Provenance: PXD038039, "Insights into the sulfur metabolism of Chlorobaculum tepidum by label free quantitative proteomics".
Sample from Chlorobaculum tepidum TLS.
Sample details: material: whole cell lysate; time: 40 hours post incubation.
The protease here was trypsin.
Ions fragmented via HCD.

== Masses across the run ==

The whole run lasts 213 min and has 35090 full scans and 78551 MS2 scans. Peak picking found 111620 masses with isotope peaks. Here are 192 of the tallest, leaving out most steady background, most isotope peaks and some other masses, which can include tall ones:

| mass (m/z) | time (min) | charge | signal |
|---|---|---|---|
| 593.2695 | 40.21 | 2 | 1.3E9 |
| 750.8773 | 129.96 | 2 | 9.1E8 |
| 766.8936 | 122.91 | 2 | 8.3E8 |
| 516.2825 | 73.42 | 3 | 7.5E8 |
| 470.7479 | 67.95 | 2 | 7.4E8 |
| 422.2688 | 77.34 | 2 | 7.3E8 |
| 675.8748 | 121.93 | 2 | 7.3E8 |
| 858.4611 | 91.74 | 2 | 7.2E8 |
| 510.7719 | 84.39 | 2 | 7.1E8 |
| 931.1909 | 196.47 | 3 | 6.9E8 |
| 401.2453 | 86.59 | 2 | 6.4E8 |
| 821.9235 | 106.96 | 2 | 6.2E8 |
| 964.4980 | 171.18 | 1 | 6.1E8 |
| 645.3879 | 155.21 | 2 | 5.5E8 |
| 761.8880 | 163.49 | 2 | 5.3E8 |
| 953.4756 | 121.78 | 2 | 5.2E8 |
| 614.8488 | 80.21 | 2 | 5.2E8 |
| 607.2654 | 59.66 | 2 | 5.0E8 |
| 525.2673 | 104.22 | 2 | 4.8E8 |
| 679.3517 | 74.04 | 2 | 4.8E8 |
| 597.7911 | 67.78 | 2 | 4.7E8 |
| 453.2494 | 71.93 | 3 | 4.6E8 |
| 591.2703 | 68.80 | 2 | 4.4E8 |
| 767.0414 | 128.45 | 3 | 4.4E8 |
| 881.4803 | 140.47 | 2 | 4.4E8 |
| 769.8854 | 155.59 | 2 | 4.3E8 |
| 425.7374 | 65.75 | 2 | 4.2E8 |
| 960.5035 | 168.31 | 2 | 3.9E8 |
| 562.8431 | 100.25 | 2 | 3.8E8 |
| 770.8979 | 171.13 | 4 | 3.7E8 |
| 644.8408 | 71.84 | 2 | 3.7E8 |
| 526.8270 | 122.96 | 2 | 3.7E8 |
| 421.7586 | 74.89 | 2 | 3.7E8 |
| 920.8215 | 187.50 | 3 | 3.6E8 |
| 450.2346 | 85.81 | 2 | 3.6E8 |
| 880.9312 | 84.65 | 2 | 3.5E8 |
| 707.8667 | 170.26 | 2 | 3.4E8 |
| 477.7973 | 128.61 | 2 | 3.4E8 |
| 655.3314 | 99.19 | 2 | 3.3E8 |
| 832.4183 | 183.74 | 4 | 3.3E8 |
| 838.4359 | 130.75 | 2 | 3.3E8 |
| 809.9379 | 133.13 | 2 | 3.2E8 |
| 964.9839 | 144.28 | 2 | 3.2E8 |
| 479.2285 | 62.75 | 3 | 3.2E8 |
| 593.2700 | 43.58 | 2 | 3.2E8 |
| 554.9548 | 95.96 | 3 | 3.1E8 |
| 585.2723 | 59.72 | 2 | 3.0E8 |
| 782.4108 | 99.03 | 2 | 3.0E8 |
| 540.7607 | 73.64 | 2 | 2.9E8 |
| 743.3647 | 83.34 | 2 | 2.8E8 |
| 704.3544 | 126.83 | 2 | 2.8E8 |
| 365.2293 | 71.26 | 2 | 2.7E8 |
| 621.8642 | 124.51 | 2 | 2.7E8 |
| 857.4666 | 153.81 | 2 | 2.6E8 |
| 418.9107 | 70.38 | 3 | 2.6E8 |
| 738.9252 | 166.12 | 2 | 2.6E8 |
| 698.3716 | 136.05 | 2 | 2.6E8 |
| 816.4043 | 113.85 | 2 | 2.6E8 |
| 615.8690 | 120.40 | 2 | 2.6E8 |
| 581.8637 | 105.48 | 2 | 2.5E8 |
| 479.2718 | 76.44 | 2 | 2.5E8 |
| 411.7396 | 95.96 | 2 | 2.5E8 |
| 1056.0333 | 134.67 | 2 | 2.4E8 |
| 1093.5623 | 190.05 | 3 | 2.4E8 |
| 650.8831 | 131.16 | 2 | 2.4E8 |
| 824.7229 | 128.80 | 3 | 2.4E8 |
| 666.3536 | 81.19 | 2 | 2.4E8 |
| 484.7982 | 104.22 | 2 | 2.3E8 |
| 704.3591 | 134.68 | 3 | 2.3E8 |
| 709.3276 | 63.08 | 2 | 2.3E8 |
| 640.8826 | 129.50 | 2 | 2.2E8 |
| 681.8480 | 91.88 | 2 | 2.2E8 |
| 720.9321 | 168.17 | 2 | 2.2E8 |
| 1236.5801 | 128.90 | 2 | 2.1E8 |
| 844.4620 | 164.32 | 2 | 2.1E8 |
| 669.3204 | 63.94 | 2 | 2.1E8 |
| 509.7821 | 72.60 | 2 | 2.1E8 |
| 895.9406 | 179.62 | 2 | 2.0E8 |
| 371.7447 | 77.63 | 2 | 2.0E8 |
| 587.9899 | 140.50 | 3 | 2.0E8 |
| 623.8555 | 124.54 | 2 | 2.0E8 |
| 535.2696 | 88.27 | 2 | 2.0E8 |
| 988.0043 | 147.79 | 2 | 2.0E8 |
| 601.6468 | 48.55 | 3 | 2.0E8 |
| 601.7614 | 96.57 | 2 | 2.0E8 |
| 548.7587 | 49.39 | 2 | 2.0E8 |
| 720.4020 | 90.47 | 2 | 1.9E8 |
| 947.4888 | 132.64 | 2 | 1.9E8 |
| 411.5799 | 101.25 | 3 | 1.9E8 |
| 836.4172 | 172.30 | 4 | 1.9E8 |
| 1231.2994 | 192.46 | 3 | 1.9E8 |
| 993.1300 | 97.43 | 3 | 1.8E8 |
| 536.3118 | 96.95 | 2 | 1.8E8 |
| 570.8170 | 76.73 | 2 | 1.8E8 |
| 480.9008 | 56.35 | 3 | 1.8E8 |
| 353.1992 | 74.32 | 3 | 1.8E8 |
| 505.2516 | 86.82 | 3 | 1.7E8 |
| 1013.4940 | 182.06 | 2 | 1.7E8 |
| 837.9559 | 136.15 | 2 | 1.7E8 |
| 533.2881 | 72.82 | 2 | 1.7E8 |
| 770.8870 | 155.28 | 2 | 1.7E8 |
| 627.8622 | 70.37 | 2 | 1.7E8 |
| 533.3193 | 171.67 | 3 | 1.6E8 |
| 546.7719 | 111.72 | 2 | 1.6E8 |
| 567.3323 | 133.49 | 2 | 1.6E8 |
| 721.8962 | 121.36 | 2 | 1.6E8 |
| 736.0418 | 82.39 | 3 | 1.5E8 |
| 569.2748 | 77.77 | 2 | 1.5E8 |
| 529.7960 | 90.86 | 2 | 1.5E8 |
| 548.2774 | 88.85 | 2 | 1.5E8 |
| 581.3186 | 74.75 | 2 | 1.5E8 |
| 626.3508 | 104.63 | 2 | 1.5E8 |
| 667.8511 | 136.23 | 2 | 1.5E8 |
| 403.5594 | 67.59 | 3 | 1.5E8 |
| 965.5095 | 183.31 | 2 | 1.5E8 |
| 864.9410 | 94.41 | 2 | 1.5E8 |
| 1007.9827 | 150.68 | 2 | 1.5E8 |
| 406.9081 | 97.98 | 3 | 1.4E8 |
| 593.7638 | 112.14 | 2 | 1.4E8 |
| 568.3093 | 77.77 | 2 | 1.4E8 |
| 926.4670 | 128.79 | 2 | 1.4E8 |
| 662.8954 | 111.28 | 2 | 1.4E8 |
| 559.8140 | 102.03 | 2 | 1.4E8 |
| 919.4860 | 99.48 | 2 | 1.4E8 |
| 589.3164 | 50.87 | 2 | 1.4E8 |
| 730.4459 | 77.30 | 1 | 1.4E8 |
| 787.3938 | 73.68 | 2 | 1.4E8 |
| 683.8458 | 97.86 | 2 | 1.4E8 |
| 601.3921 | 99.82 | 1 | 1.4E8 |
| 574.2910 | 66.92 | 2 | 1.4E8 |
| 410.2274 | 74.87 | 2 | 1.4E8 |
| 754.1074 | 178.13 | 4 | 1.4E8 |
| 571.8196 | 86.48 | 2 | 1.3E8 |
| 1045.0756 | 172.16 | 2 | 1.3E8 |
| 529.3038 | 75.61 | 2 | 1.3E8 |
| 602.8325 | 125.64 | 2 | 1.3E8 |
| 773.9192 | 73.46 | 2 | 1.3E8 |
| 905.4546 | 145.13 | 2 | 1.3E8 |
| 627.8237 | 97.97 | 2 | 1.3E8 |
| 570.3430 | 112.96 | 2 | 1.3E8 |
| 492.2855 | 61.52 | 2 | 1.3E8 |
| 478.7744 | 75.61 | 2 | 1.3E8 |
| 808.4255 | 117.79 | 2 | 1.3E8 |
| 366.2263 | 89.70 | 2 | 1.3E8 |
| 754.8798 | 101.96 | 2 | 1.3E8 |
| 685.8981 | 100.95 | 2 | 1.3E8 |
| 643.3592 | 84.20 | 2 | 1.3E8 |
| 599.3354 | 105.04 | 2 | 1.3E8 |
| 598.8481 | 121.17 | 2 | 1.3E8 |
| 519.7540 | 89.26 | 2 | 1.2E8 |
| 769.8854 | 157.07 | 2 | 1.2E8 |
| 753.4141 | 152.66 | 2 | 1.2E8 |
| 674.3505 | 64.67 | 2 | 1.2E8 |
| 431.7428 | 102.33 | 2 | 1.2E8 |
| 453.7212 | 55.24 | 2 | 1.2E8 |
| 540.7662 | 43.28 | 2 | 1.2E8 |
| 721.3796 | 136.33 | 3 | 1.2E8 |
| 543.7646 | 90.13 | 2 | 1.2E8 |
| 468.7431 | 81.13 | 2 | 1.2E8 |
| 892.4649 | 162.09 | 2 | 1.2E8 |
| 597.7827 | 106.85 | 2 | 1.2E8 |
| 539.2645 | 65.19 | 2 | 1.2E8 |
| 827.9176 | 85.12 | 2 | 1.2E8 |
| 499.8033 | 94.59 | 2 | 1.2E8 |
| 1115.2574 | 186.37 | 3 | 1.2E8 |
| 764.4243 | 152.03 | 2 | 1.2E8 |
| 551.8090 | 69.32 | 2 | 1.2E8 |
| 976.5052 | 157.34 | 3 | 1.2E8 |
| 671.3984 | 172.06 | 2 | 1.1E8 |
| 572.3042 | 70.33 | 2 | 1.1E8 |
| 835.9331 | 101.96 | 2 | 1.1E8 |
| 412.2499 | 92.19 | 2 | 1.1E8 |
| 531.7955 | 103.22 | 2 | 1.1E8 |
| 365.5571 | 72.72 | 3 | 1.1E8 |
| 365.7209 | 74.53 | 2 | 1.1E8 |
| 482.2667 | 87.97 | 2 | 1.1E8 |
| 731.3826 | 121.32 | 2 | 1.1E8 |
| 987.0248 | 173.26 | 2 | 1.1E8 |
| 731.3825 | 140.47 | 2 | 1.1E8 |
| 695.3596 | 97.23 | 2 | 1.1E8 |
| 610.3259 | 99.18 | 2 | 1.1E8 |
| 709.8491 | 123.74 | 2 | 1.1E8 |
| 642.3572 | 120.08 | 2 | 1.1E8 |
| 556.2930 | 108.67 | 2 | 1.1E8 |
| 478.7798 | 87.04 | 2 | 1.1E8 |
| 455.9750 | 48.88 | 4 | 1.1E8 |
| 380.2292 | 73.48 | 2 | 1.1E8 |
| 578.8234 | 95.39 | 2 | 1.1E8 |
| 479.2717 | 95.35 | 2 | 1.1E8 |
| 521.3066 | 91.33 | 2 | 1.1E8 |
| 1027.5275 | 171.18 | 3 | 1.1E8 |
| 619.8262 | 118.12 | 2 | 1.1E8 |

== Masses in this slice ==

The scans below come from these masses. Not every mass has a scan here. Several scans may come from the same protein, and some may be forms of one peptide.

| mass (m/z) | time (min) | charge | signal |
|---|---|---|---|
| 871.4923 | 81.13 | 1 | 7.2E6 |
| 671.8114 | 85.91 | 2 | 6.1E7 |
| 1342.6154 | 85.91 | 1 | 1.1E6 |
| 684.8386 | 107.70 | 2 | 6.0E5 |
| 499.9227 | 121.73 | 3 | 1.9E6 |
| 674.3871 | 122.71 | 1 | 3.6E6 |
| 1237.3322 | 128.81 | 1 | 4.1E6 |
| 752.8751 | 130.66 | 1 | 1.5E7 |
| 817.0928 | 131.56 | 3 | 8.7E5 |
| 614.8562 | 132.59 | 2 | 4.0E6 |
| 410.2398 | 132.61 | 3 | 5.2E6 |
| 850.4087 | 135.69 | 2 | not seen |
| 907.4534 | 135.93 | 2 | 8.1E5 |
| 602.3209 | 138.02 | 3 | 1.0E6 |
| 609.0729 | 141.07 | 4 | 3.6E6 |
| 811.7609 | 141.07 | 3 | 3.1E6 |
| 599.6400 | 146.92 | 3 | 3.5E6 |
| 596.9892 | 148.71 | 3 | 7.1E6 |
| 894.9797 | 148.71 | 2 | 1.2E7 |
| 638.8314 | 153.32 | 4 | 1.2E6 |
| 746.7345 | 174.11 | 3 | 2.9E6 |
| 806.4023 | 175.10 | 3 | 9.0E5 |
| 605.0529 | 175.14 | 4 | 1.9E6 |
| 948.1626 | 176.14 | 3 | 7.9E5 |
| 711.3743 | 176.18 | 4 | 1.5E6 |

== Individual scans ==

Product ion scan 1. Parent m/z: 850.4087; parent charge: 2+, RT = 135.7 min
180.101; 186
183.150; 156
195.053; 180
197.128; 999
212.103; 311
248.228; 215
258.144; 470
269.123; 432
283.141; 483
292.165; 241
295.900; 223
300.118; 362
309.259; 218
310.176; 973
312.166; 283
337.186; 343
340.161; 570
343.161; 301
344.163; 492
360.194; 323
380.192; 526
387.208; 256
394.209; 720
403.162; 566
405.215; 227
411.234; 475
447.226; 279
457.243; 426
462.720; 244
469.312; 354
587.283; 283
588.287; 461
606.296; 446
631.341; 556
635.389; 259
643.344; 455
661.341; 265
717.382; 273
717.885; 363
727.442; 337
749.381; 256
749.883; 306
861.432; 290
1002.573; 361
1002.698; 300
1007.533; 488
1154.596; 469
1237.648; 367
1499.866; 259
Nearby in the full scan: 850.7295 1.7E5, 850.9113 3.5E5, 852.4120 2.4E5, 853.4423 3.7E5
Leading candidate: SDPVM[+15.9949]FGHAVSVFYK (prob. 99%)
Fragment ions: 292.165 (y(2)-H2O); 300.118 (b(3)); 310.176 (y(2)); 457.243 (y(3)); 643.344 (y(5)); 717.382 (y(13)-CH4SO(2+)); 717.885 (y(13)-CH4SO(2+) 13C); 749.381 (y(13)(2+)); 749.883 (y(13)(2+) 13C); 1007.533 (y(9)); 1154.596 (y(10))

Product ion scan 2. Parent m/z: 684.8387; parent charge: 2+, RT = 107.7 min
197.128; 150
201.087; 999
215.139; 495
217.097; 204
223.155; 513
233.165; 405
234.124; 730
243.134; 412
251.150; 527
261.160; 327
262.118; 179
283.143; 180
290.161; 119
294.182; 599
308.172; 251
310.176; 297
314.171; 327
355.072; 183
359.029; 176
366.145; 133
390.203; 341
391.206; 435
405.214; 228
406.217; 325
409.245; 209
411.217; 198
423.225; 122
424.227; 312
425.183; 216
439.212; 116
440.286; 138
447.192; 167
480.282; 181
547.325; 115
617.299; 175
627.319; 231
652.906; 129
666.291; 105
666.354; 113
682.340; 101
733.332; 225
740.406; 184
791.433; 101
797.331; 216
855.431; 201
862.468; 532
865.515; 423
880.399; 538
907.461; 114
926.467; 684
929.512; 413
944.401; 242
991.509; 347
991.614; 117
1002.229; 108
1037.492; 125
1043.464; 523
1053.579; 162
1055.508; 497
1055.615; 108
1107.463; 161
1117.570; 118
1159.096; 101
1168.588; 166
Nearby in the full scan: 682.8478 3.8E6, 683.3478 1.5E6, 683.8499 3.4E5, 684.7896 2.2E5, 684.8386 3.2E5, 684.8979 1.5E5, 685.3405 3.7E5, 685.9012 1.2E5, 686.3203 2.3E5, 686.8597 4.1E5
Leading candidate: AEIEADIM[+15.9949]AVYK (prob. 99%)
Fragment ions: 201.087 (b(2)); 310.176 (y(2)); 314.171 (b(3)); 409.245 (y(3)); 447.192 (internal ADIM[+15.9949]); 480.282 (y(4)); 627.319 (y(5)); 740.406 (y(6)); 791.433 (y(7)-CH4SO); 855.431 (y(7)); 862.468 (y(8)-CH4SO); 926.467 (y(8)); 991.509 (y(9)-CH4SO); 1037.492 (y(9)-H2O); 1055.508 (y(9)); 1168.588 (y(10))

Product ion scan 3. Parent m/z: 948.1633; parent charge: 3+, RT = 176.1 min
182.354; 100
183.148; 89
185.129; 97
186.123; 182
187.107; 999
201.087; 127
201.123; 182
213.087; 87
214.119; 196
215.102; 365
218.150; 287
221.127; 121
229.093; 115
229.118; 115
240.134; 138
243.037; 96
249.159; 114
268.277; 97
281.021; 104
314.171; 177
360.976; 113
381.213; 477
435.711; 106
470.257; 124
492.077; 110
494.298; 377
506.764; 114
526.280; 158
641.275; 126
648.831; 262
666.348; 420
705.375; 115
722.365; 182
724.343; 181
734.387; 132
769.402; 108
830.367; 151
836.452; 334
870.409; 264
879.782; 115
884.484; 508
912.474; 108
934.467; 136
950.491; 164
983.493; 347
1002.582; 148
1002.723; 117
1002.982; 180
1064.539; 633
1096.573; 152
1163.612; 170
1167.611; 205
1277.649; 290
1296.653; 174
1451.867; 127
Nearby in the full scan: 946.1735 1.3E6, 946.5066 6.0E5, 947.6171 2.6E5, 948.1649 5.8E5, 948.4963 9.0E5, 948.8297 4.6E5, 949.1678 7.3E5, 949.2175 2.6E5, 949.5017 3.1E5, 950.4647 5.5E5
Leading candidate: DVFDKHGALLAELGVNVNNGLGDLYAK (prob. 99%)
Fragment ions: 185.129 (internal AL); 186.123 (internal VN-CO); 187.107 (a(2)); 201.087 (internal AE); 201.123 (y(2)-NH3); 214.119 (internal VN); 215.102 (b(2)); 218.150 (y(2)); 229.093 (internal NN); 229.118 (internal DL); 314.171 (internal LAE); 381.213 (y(3)); 435.711 (b(8)(2+)); 494.298 (y(4)); 648.831 (b(12)(2+)); 666.348 (y(6)); 705.375 (b(13)(2+)); 724.343 (b(6)-H2O); 836.452 (y(8)); 870.409 (b(8)); 950.491 (y(9)); 983.493 (b(9)); 1064.539 (y(10)); 1096.573 (b(10)); 1163.612 (y(11)); 1167.611 (b(11)); 1277.649 (y(12)); 1296.653 (b(12))

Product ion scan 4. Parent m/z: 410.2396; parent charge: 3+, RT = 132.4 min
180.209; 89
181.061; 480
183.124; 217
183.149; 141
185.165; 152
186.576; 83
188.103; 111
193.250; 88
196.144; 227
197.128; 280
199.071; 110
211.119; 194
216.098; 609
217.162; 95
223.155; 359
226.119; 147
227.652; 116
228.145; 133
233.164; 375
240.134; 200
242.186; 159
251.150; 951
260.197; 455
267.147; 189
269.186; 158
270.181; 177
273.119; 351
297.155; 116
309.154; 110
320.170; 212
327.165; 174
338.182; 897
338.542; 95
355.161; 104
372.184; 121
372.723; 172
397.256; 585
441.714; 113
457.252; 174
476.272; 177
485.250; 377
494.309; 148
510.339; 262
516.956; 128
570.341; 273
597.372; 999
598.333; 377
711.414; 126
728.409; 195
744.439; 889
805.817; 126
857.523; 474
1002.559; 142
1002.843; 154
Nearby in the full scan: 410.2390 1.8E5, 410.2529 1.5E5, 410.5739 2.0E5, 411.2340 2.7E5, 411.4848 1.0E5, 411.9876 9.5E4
Leading candidate: SQGVLFSLHLK (prob. 99%)
Fragment ions: 188.103 (a(2)); 199.071 (b(2)-NH3); 216.098 (b(2)); 242.186 (y(2)-H2O); 260.197 (y(2)); 270.181 (internal GVL); 273.119 (b(3)); 320.170 (internal SLH-H2O); 338.182 (internal SLH); 338.542 (y(9)(3+)); 355.161 (b(4)-NH3); 372.184 (b(4)); 372.723 (y(6)(2+)); 397.256 (y(3)); 485.250 (internal FSLH); 510.339 (y(4)); 597.372 (y(5)); 744.439 (y(6)); 857.523 (y(7))

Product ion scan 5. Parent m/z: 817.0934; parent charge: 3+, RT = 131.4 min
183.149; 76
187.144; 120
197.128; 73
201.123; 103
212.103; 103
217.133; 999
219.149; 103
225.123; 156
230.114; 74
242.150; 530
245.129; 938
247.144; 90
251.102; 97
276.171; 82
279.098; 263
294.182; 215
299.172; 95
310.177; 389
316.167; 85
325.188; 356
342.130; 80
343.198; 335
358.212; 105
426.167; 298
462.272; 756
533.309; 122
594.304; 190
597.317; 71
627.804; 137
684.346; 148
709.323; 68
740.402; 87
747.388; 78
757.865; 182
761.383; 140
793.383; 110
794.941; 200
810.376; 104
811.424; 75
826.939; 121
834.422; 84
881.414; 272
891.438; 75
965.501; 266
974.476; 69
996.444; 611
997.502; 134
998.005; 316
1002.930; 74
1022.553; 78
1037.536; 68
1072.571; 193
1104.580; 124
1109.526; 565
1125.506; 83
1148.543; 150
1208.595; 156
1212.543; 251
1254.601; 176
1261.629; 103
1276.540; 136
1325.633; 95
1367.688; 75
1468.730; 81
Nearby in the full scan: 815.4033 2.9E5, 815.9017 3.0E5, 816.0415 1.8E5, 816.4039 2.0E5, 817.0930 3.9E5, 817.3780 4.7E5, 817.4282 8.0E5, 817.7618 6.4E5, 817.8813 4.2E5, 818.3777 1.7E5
Leading candidate: IQTLPEDKRAEIEADIM[+15.9949]AVYK (prob. 90%)
Fragment ions: 225.123 (b(2)-NH3); 242.150 (b(2)); 310.177 (y(2)); 325.188 (b(3)-H2O); 343.198 (b(3)); 462.272 (y(4)-H2O); 740.402 (y(6)); 794.941 (y(14)-CH4SO(2+)); 811.424 (precursor-NH3(3+)); 826.939 (y(14)(2+)); 965.501 (y(17)-CH4SO(2+)); 997.502 (y(17)(2+)); 998.005 (y(17)(2+) 13C)

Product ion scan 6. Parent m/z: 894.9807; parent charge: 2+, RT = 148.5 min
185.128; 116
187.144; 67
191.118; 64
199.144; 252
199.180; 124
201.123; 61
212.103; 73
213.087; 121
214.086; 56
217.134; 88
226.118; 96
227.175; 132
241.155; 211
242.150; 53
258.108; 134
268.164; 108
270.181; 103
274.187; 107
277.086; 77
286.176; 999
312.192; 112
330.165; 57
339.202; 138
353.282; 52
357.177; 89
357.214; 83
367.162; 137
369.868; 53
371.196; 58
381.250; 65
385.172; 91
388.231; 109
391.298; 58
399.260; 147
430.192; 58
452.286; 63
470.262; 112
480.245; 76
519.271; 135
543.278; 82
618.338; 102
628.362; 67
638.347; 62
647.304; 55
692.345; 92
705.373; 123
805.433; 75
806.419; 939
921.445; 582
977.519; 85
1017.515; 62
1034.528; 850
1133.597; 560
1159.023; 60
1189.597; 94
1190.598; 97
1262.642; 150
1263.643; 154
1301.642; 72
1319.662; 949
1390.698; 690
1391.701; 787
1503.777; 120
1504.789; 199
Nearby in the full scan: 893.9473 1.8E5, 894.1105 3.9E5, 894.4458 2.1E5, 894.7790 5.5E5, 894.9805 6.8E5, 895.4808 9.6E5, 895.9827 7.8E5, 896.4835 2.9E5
Leading candidate: TALLAGEVIDTSVMNVR (prob. 99%)
Fragment ions: 185.128 (internal AL); 199.180 (internal LL-CO); 227.175 (internal LL); 242.150 (internal LAG); 258.108 (internal AGE); 268.164 (b(3)-H2O); 274.187 (y(2)); 286.176 (b(3)); 330.165 (internal IDT); 357.177 (internal AGEV); 381.250 (b(4)-H2O); 388.231 (y(3)); 399.260 (b(4)); 452.286 (b(5)-H2O); 519.271 (y(4)); 618.338 (y(5)); 638.347 (b(7)-H2O); 705.373 (y(6)); 806.419 (y(7)); 921.445 (y(8)); 1034.528 (y(9)); 1133.597 (y(10)); 1262.642 (y(11)); 1263.643 (y(11) 13C); 1301.642 (y(12)-H2O); 1319.662 (y(12)); 1390.698 (y(13)); 1391.701 (y(13) 13C); 1503.777 (y(14)); 1504.789 (y(14) 13C)

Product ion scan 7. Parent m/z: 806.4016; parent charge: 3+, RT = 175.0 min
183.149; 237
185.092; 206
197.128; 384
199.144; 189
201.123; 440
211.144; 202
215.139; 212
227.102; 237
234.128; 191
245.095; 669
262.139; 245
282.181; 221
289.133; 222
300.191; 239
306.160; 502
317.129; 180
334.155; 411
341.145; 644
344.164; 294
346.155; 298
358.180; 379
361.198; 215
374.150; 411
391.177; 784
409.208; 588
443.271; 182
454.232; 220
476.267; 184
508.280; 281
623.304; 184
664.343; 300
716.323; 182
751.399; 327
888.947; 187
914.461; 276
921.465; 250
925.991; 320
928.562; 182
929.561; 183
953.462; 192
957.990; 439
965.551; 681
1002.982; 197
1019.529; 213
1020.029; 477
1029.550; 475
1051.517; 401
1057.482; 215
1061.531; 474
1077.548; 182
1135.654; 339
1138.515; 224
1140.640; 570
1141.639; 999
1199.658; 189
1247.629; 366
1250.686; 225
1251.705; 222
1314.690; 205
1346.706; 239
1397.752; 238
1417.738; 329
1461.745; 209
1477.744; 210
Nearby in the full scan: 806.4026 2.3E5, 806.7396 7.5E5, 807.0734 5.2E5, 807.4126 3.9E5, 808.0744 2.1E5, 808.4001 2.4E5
Leading candidate: ISDPVM[+15.9949]FGHAVSVFYKDVFDK (prob. 99%)
Fragment ions: 201.123 (b(2)); 262.139 (y(2)); 344.164 (internal PVM[+15.9949]); 409.208 (y(3)); 508.280 (y(4)); 623.304 (y(5)); 751.399 (y(6)); 888.947 (b(16)-H2O(2+)); 914.461 (y(7)); 921.465 (y(16)-CH4SO(2+)); 953.462 (y(16)(2+)); 1019.529 (y(18)-CH4SO(2+)); 1020.029 (y(18)-CH4SO(2+) 13C); 1051.517 (y(18)(2+)); 1061.531 (y(8)); 1247.629 (y(10)); 1346.706 (y(11)); 1417.738 (y(12))

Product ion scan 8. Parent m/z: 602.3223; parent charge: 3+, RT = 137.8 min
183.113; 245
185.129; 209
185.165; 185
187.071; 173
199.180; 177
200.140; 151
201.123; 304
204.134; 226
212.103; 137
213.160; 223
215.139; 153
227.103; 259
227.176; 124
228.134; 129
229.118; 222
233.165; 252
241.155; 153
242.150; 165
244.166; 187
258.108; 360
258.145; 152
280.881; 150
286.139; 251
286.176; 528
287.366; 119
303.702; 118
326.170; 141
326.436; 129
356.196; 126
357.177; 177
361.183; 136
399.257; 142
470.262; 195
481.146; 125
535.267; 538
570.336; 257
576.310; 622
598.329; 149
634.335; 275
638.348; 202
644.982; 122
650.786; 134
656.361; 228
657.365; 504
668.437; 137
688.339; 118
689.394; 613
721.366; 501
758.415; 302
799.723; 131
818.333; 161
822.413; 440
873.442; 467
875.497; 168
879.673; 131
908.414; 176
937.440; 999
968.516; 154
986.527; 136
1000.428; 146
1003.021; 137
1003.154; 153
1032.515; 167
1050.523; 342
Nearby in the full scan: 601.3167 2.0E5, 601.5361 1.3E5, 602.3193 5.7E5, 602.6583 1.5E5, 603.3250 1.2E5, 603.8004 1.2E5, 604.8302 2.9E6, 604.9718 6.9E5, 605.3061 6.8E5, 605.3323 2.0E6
Relative to scan 6, this peptide measures about 16.00 Da heavier. Recurring here: that scan's b(3) and b(4). Moved by the same mass: scan 6's y(4) to 535.267, y(5) to 634.335, y(6) to 721.366, y(7) to 822.413, y(8) to 937.440.
Leading candidate: TALLAGEVIDTSVM[+15.9949]NVR (prob. 99%)
Fragment ions: 242.150 (internal LAG); 258.108 (internal AGE); 286.139 (internal GEV); 286.176 (b(3)); 357.177 (internal AGEV); 361.183 (y(6)(2+)); 399.257 (b(4)); 535.267 (y(4)); 570.336 (y(5)-CH4SO); 634.335 (y(5)); 638.348 (b(7)-H2O); 656.361 (b(7)); 657.365 (y(6)-CH4SO); 721.366 (y(6)); 758.415 (y(7)-CH4SO); 822.413 (y(7)); 873.442 (y(8)-CH4SO); 937.440 (y(8)); 986.527 (y(9)-CH4SO); 1032.515 (y(9)-H2O); 1050.523 (y(9))

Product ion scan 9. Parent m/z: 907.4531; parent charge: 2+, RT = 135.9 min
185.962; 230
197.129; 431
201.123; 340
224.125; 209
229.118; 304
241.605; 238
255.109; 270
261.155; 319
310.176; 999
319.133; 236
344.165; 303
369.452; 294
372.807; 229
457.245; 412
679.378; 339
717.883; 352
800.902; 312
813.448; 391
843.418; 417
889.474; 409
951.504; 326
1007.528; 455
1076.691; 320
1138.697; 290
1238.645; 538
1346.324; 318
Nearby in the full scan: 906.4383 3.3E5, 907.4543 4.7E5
Leading candidate: ISDPVM[+15.9949]FGHAVSVFYK at M+1 (prob. 85%)
Fragment ions: 201.123 (b(2)); 310.176 (y(2)); 344.165 (internal PVM[+15.9949]); 457.245 (y(3)); 813.448 (y(7)); 1007.528 (y(9))

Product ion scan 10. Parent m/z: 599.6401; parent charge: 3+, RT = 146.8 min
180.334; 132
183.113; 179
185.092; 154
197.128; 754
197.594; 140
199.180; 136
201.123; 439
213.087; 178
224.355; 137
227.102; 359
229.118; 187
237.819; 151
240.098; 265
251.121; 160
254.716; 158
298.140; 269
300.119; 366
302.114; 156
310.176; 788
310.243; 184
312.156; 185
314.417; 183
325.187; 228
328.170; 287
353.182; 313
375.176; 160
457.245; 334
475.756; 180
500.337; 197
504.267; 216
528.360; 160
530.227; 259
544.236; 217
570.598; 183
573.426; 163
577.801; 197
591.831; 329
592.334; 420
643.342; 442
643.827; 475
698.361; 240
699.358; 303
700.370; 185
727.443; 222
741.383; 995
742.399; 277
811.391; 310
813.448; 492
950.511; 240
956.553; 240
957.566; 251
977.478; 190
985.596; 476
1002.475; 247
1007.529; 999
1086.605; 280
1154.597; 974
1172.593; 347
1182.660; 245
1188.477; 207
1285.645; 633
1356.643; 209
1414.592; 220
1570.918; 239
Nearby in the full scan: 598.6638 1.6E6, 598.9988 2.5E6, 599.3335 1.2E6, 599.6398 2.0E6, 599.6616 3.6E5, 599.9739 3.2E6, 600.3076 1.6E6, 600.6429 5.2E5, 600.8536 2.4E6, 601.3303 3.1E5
Compared with scan 1, this peptide measures about 97.10 Da heavier. Shared peaks include that scan's y(2), y(3), y(5), y(9) and y(10).
Leading candidate: ISDPVMFGHAVSVFYK (prob. 99%)
Fragment ions: 183.113 (b(2)-H2O); 201.123 (b(2)); 298.140 (b(3)-H2O); 300.119 (internal SDP); 310.176 (y(2)); 312.156 (internal DPV); 328.170 (internal PVM); 457.245 (y(3)); 475.756 (y(8)(2+)); 504.267 (y(9)(2+)); 577.801 (y(10)(2+)); 643.342 (y(5)); 741.383 (y(13)(2+)); 813.448 (y(7)); 950.511 (y(8)); 1007.529 (y(9)); 1154.597 (y(10)); 1285.645 (y(11))

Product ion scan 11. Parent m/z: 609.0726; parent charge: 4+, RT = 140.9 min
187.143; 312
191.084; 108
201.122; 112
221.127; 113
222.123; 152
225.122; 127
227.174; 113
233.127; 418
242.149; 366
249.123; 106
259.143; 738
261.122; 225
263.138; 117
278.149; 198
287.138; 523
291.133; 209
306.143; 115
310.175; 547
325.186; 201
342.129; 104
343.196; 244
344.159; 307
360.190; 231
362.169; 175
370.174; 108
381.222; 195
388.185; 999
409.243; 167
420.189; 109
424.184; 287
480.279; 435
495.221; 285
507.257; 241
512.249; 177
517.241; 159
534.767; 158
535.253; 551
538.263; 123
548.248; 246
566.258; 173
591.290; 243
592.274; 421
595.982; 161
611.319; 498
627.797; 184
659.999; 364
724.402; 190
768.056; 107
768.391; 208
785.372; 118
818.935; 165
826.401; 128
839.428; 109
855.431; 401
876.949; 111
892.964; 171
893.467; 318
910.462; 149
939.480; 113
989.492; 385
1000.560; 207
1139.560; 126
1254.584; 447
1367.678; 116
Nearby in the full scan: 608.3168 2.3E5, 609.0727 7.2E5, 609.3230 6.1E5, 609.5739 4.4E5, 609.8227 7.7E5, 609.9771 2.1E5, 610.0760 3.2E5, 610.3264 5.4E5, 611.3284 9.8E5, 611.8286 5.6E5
Relative to scan 5, this peptide measures about 16.00 Da lighter. The peaks in common include that scan's b(2), b(3) and y(2). Shifted by that mass, divided by the ion's charge: that scan's y(6) to 724.402, y(14)(2+) to 818.935, y(17)(2+) to 989.492.
Leading candidate: IQTLPEDKRAEIEADIMAVYK (prob. 99%)
Fragment ions: 225.122 (b(2)-NH3); 242.149 (b(2)); 310.175 (y(2)); 325.186 (b(3)-H2O); 342.129 (internal PED); 343.196 (b(3)); 409.243 (y(3)); 480.279 (y(4)); 611.319 (y(5)); 659.999 (y(17)(3+)); 724.402 (y(6)); 818.935 (y(14)(2+)); 839.428 (y(7)); 855.431 (b(15)(2+)); 910.462 (y(8)); 989.492 (y(17)(2+))

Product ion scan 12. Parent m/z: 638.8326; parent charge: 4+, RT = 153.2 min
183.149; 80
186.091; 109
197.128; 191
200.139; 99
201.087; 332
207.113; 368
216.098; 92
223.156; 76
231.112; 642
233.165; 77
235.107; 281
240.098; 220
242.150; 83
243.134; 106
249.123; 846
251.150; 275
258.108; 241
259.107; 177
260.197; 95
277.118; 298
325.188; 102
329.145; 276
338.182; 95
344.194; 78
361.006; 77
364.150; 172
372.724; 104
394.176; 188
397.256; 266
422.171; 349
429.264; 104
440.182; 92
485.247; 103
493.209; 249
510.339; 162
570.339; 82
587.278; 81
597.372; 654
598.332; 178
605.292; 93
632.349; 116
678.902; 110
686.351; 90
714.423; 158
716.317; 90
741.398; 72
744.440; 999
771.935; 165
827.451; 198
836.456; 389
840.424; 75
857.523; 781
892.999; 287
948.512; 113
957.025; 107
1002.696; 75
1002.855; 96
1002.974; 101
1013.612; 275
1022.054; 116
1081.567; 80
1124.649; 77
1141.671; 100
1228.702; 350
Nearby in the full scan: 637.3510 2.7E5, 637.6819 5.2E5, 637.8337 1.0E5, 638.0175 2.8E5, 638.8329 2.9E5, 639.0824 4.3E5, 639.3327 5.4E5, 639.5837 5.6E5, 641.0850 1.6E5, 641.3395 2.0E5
Relative to scan 4, this peptide measures about 1323.60 Da heavier. Recurring here: that scan's y(2), y(3), y(4), y(5), y(6), y(6)(2+) and y(7).
Leading candidate: EFYAEQIEDAKSQGVLFSLHLK (prob. 99%)
Fragment ions: 200.139 (internal AK); 201.087 (internal AE); 207.113 (internal YA-CO); 216.098 (internal SQ); 223.156 (internal LH-CO); 235.107 (internal YA); 240.098 (internal EQ-H2O); 242.150 (internal QI); 243.134 (internal IE); 249.123 (a(2)); 251.150 (internal LH); 258.108 (internal EQ); 259.107 (b(2)-H2O); 260.197 (y(2)); 277.118 (b(2)); 329.145 (internal AEQ); 338.182 (internal SLH); 344.194 (internal KSQ); 364.150 (internal YAE); 372.724 (y(6)(2+)); 397.256 (y(3)); 422.171 (b(3)-H2O); 429.264 (y(7)(2+)); 440.182 (b(3)); 485.247 (internal FSLH); 493.209 (b(4)-H2O); 510.339 (y(4)); 597.372 (y(5)); 678.902 (y(12)(2+)); 714.423 (y(13)(2+)); 744.440 (y(6)); 771.935 (y(14)(2+)); 827.451 (y(15)-H2O(2+)); 836.456 (y(15)(2+)); 857.523 (y(7)); 892.999 (y(16)(2+)); 948.512 (y(17)-NH3(2+)); 957.025 (y(17)(2+)); 1013.612 (y(9)); 1124.649 (y(10)-NH3); 1141.671 (y(10)); 1228.702 (y(11))

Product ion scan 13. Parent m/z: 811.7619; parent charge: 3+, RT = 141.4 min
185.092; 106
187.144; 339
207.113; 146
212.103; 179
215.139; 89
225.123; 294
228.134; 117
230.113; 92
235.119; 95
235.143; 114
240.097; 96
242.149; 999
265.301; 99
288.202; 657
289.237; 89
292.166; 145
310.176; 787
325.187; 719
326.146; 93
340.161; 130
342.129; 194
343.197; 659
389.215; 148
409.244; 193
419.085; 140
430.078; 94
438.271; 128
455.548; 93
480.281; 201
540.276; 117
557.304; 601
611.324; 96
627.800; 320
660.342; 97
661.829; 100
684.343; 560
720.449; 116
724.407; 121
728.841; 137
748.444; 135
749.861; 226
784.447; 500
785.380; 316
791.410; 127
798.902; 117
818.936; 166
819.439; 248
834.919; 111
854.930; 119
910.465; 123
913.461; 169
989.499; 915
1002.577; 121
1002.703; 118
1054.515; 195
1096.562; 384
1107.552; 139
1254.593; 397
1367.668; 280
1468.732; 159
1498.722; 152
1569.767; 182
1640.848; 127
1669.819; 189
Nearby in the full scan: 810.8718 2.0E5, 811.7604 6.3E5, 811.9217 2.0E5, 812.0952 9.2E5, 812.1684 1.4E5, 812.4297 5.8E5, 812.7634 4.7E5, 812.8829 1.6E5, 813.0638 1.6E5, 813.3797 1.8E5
Same neutral mass as scan 11, in a different charge state. Shared peaks include scan 11's y(2), y(3), y(4), y(5), y(6), y(8), y(14)(2+) and y(17)(2+).
Leading candidate: IQTLPEDKRAEIEADIMAVYK (prob. 99%)
Fragment ions: 225.123 (b(2)-NH3); 242.149 (b(2)); 292.166 (y(2)-H2O); 310.176 (y(2)); 325.187 (b(3)-H2O); 342.129 (internal PED); 343.197 (b(3)); 409.244 (y(3)); 438.271 (b(4)-H2O); 480.281 (y(4)); 611.324 (y(5)); 724.407 (y(6)); 818.936 (y(14)(2+)); 819.439 (y(14)(2+) 13C); 910.465 (y(8)); 989.499 (y(17)(2+)); 1096.562 (y(19)(2+))

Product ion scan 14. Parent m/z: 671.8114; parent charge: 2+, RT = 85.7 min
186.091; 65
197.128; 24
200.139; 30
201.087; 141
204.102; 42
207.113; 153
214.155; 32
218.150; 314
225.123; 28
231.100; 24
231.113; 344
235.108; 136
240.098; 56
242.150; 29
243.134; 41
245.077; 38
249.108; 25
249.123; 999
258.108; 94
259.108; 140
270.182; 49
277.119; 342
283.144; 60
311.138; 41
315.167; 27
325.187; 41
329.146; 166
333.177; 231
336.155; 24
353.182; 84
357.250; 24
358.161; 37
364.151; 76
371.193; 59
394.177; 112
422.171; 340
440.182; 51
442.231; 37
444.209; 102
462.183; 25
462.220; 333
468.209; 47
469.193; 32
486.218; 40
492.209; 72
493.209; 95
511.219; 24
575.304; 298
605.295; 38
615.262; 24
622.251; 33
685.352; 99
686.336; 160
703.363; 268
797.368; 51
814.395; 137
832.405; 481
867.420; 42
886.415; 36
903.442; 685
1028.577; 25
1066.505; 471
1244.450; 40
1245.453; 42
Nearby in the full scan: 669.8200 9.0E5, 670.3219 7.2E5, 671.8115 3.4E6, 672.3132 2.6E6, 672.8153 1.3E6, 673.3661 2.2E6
Leading candidate: EFYAEQIEDAK (prob. 99%)
Fragment ions: 200.139 (y(2)-H2O); 201.087 (internal AE); 207.113 (internal YA-CO); 214.155 (internal QI-CO); 218.150 (y(2)); 225.123 (internal IE-H2O); 235.108 (internal YA); 240.098 (internal EQ-H2O); 242.150 (internal QI); 243.134 (internal IE); 245.077 (internal ED); 249.123 (a(2)); 258.108 (internal EQ); 259.108 (b(2)-H2O); 277.119 (b(2)); 283.144 (internal FY-CO); 311.138 (internal FY); 315.167 (y(3)-H2O); 329.146 (internal AEQ); 333.177 (y(3)); 353.182 (internal EQI-H2O); 358.161 (internal IED); 364.151 (internal YAE); 371.193 (internal EQI); 422.171 (b(3)-H2O); 440.182 (b(3)); 442.231 (internal AEQI); 444.209 (y(4)-H2O); 462.220 (y(4)); 486.218 (internal QIED); 492.209 (internal YAEQ); 493.209 (b(4)-H2O); 511.219 (b(4)); 575.304 (y(5)); 622.251 (b(5)-H2O); 685.352 (y(6)-H2O); 686.336 (y(6)-NH3); 703.363 (y(6)); 814.395 (y(7)-H2O); 832.405 (y(7)); 886.415 (y(8)-NH3); 903.442 (y(8)); 1066.505 (y(9))

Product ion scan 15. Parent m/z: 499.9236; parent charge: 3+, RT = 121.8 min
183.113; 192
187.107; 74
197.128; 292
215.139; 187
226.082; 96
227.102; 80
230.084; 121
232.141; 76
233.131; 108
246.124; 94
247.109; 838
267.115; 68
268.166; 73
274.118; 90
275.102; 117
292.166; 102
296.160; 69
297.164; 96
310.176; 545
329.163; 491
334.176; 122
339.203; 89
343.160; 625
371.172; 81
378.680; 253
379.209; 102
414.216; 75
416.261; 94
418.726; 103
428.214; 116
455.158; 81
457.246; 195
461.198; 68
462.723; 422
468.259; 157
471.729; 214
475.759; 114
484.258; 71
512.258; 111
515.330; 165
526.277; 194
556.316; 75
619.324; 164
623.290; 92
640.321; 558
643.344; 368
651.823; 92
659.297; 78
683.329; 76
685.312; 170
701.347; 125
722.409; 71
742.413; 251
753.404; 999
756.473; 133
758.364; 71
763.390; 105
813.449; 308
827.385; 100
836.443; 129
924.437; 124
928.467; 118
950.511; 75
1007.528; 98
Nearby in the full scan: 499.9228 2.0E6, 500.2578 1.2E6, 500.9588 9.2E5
Compared with scan 1, the neutral mass is about 202.05 Da lighter. Recurring here: that scan's y(2), y(3), y(5) and y(9).
Leading candidate: PVM[+15.9949]FGHAVSVFYK (prob. 99%)
Fragment ions: 197.128 (b(2)); 292.166 (y(2)-H2O); 310.176 (y(2)); 334.176 (internal SVF); 343.160 (b(6)(2+)); 378.680 (b(7)(2+)); 428.214 (b(8)(2+)); 457.246 (y(3)); 462.723 (b(9)-H2O(2+)); 471.729 (b(9)(2+)); 475.759 (y(8)(2+)); 484.258 (b(5)-CH4SO); 512.258 (b(10)-H2O(2+)); 556.316 (y(4)); 643.344 (y(5)); 685.312 (b(6)); 742.413 (y(6)); 813.449 (y(7)); 924.437 (b(9)-H2O); 950.511 (y(8)); 1007.528 (y(9))

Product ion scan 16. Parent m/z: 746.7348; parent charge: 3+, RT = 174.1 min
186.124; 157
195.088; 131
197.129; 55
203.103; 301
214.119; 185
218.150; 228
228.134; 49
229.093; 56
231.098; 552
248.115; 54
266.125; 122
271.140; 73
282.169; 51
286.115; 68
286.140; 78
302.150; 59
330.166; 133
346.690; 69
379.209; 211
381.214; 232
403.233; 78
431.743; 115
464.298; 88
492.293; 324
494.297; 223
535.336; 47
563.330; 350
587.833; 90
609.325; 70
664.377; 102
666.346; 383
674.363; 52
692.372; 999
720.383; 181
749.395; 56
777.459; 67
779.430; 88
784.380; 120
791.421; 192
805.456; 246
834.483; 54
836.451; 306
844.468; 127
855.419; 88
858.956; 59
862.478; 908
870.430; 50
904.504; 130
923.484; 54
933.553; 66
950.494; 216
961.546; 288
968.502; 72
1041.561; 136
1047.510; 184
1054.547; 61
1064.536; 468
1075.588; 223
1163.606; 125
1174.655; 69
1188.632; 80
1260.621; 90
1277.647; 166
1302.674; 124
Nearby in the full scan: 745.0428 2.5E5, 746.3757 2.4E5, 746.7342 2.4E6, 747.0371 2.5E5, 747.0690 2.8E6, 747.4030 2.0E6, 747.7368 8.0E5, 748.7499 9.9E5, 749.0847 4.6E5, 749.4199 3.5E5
Against scan 3, this peptide measures about 604.29 Da lighter. Recurring here: that scan's y(3), y(4), y(6), y(8), y(9), y(10), y(11) and y(12). Shifted by that mass: that scan's b(8) to 266.125 (b(3) here), b(9) to 379.209 (b(4) here), b(10) to 492.293 (b(5) here), b(11) to 563.330 (b(6) here), b(12) to 692.372 (b(7) here).
Leading candidate: HGALLAELGVNVNNGLGDLYAK (prob. 99%)
Fragment ions: 186.124 (internal VN-CO); 195.088 (b(2)); 214.119 (internal VN); 218.150 (y(2)); 228.134 (internal GLG); 229.093 (internal NN); 248.115 (b(3)-H2O); 266.125 (b(3)); 271.140 (internal GVN); 282.169 (b(6)(2+)); 286.115 (internal NNG); 286.140 (internal LGD); 346.690 (b(7)(2+)); 379.209 (b(4)); 381.214 (y(3)); 403.233 (b(8)(2+)); 431.743 (b(9)(2+)); 464.298 (a(5)); 492.293 (b(5)); 494.297 (y(4)); 535.336 (a(6)); 563.330 (b(6)); 587.833 (b(12)(2+)); 609.325 (y(5)); 664.377 (a(7)); 666.346 (y(6)); 674.363 (b(7)-H2O); 692.372 (b(7)); 777.459 (a(8)); 779.430 (y(7)); 805.456 (b(8)); 834.483 (a(9)); 836.451 (y(8)); 844.468 (b(9)-H2O); 862.478 (b(9)); 933.553 (a(10)); 950.494 (y(9)); 961.546 (b(10)); 1047.510 (y(10)-NH3); 1064.536 (y(10)); 1075.588 (b(11)); 1163.606 (y(11)); 1174.655 (b(12)); 1260.621 (y(12)-NH3); 1277.647 (y(12))
Probable co-eluting peptide: TEVAGPGFINFHLAPAFFM[+15.9949]R/3 at m/z 746.71, with 231.098 (b(2)); 330.166 (b(3)); 784.380 (y(6)); 855.419 (y(7)); 968.502 (y(8))

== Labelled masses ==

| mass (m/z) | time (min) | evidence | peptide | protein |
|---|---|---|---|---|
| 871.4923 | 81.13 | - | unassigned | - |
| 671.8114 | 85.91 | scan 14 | EFYAEQIEDAK | icd |
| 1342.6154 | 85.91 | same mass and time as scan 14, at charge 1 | EFYAEQIEDAK | icd |
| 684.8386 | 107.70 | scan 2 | AEIEADIM[+15.9949]AVYK | icd |
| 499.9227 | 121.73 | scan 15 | PVM[+15.9949]FGHAVSVFYK | icd |
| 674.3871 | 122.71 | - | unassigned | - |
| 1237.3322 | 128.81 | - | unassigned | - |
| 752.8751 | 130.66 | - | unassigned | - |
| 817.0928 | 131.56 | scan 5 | IQTLPEDKRAEIEADIM[+15.9949]AVYK | icd |
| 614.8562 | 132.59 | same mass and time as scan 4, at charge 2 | SQGVLFSLHLK | icd |
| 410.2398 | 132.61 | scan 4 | SQGVLFSLHLK | icd |
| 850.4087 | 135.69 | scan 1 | SDPVM[+15.9949]FGHAVSVFYK | icd |
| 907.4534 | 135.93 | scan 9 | ISDPVM[+15.9949]FGHAVSVFYK at M+1 | icd |
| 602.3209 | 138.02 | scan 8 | TALLAGEVIDTSVM[+15.9949]NVR | icd |
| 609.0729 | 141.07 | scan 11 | IQTLPEDKRAEIEADIMAVYK | icd |
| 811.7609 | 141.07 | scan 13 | IQTLPEDKRAEIEADIMAVYK | icd |
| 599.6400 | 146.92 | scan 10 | ISDPVMFGHAVSVFYK | icd |
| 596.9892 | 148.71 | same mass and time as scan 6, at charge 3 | TALLAGEVIDTSVMNVR | icd |
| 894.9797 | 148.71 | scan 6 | TALLAGEVIDTSVMNVR | icd |
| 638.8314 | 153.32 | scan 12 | EFYAEQIEDAKSQGVLFSLHLK | icd |
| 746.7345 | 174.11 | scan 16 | HGALLAELGVNVNNGLGDLYAK | icd |
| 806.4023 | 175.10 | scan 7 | ISDPVM[+15.9949]FGHAVSVFYKDVFDK | icd |
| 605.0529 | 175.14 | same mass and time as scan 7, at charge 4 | ISDPVM[+15.9949]FGHAVSVFYKDVFDK | icd |
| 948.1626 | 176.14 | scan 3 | DVFDKHGALLAELGVNVNNGLGDLYAK | icd |
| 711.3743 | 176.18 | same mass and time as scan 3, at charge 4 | DVFDKHGALLAELGVNVNNGLGDLYAK | icd |

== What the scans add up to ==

- Scans 1, 2, 3, 4, 5, 6, 7, 8, 9, 10, 11, 12, 13, 14, 15 and 16: 12 peptides of Isocitrate dehydrogenase [NADP] (icd, Q8KFH5). These scans cover residues 215-231, 235-256 and 262-325 of its 741 residues.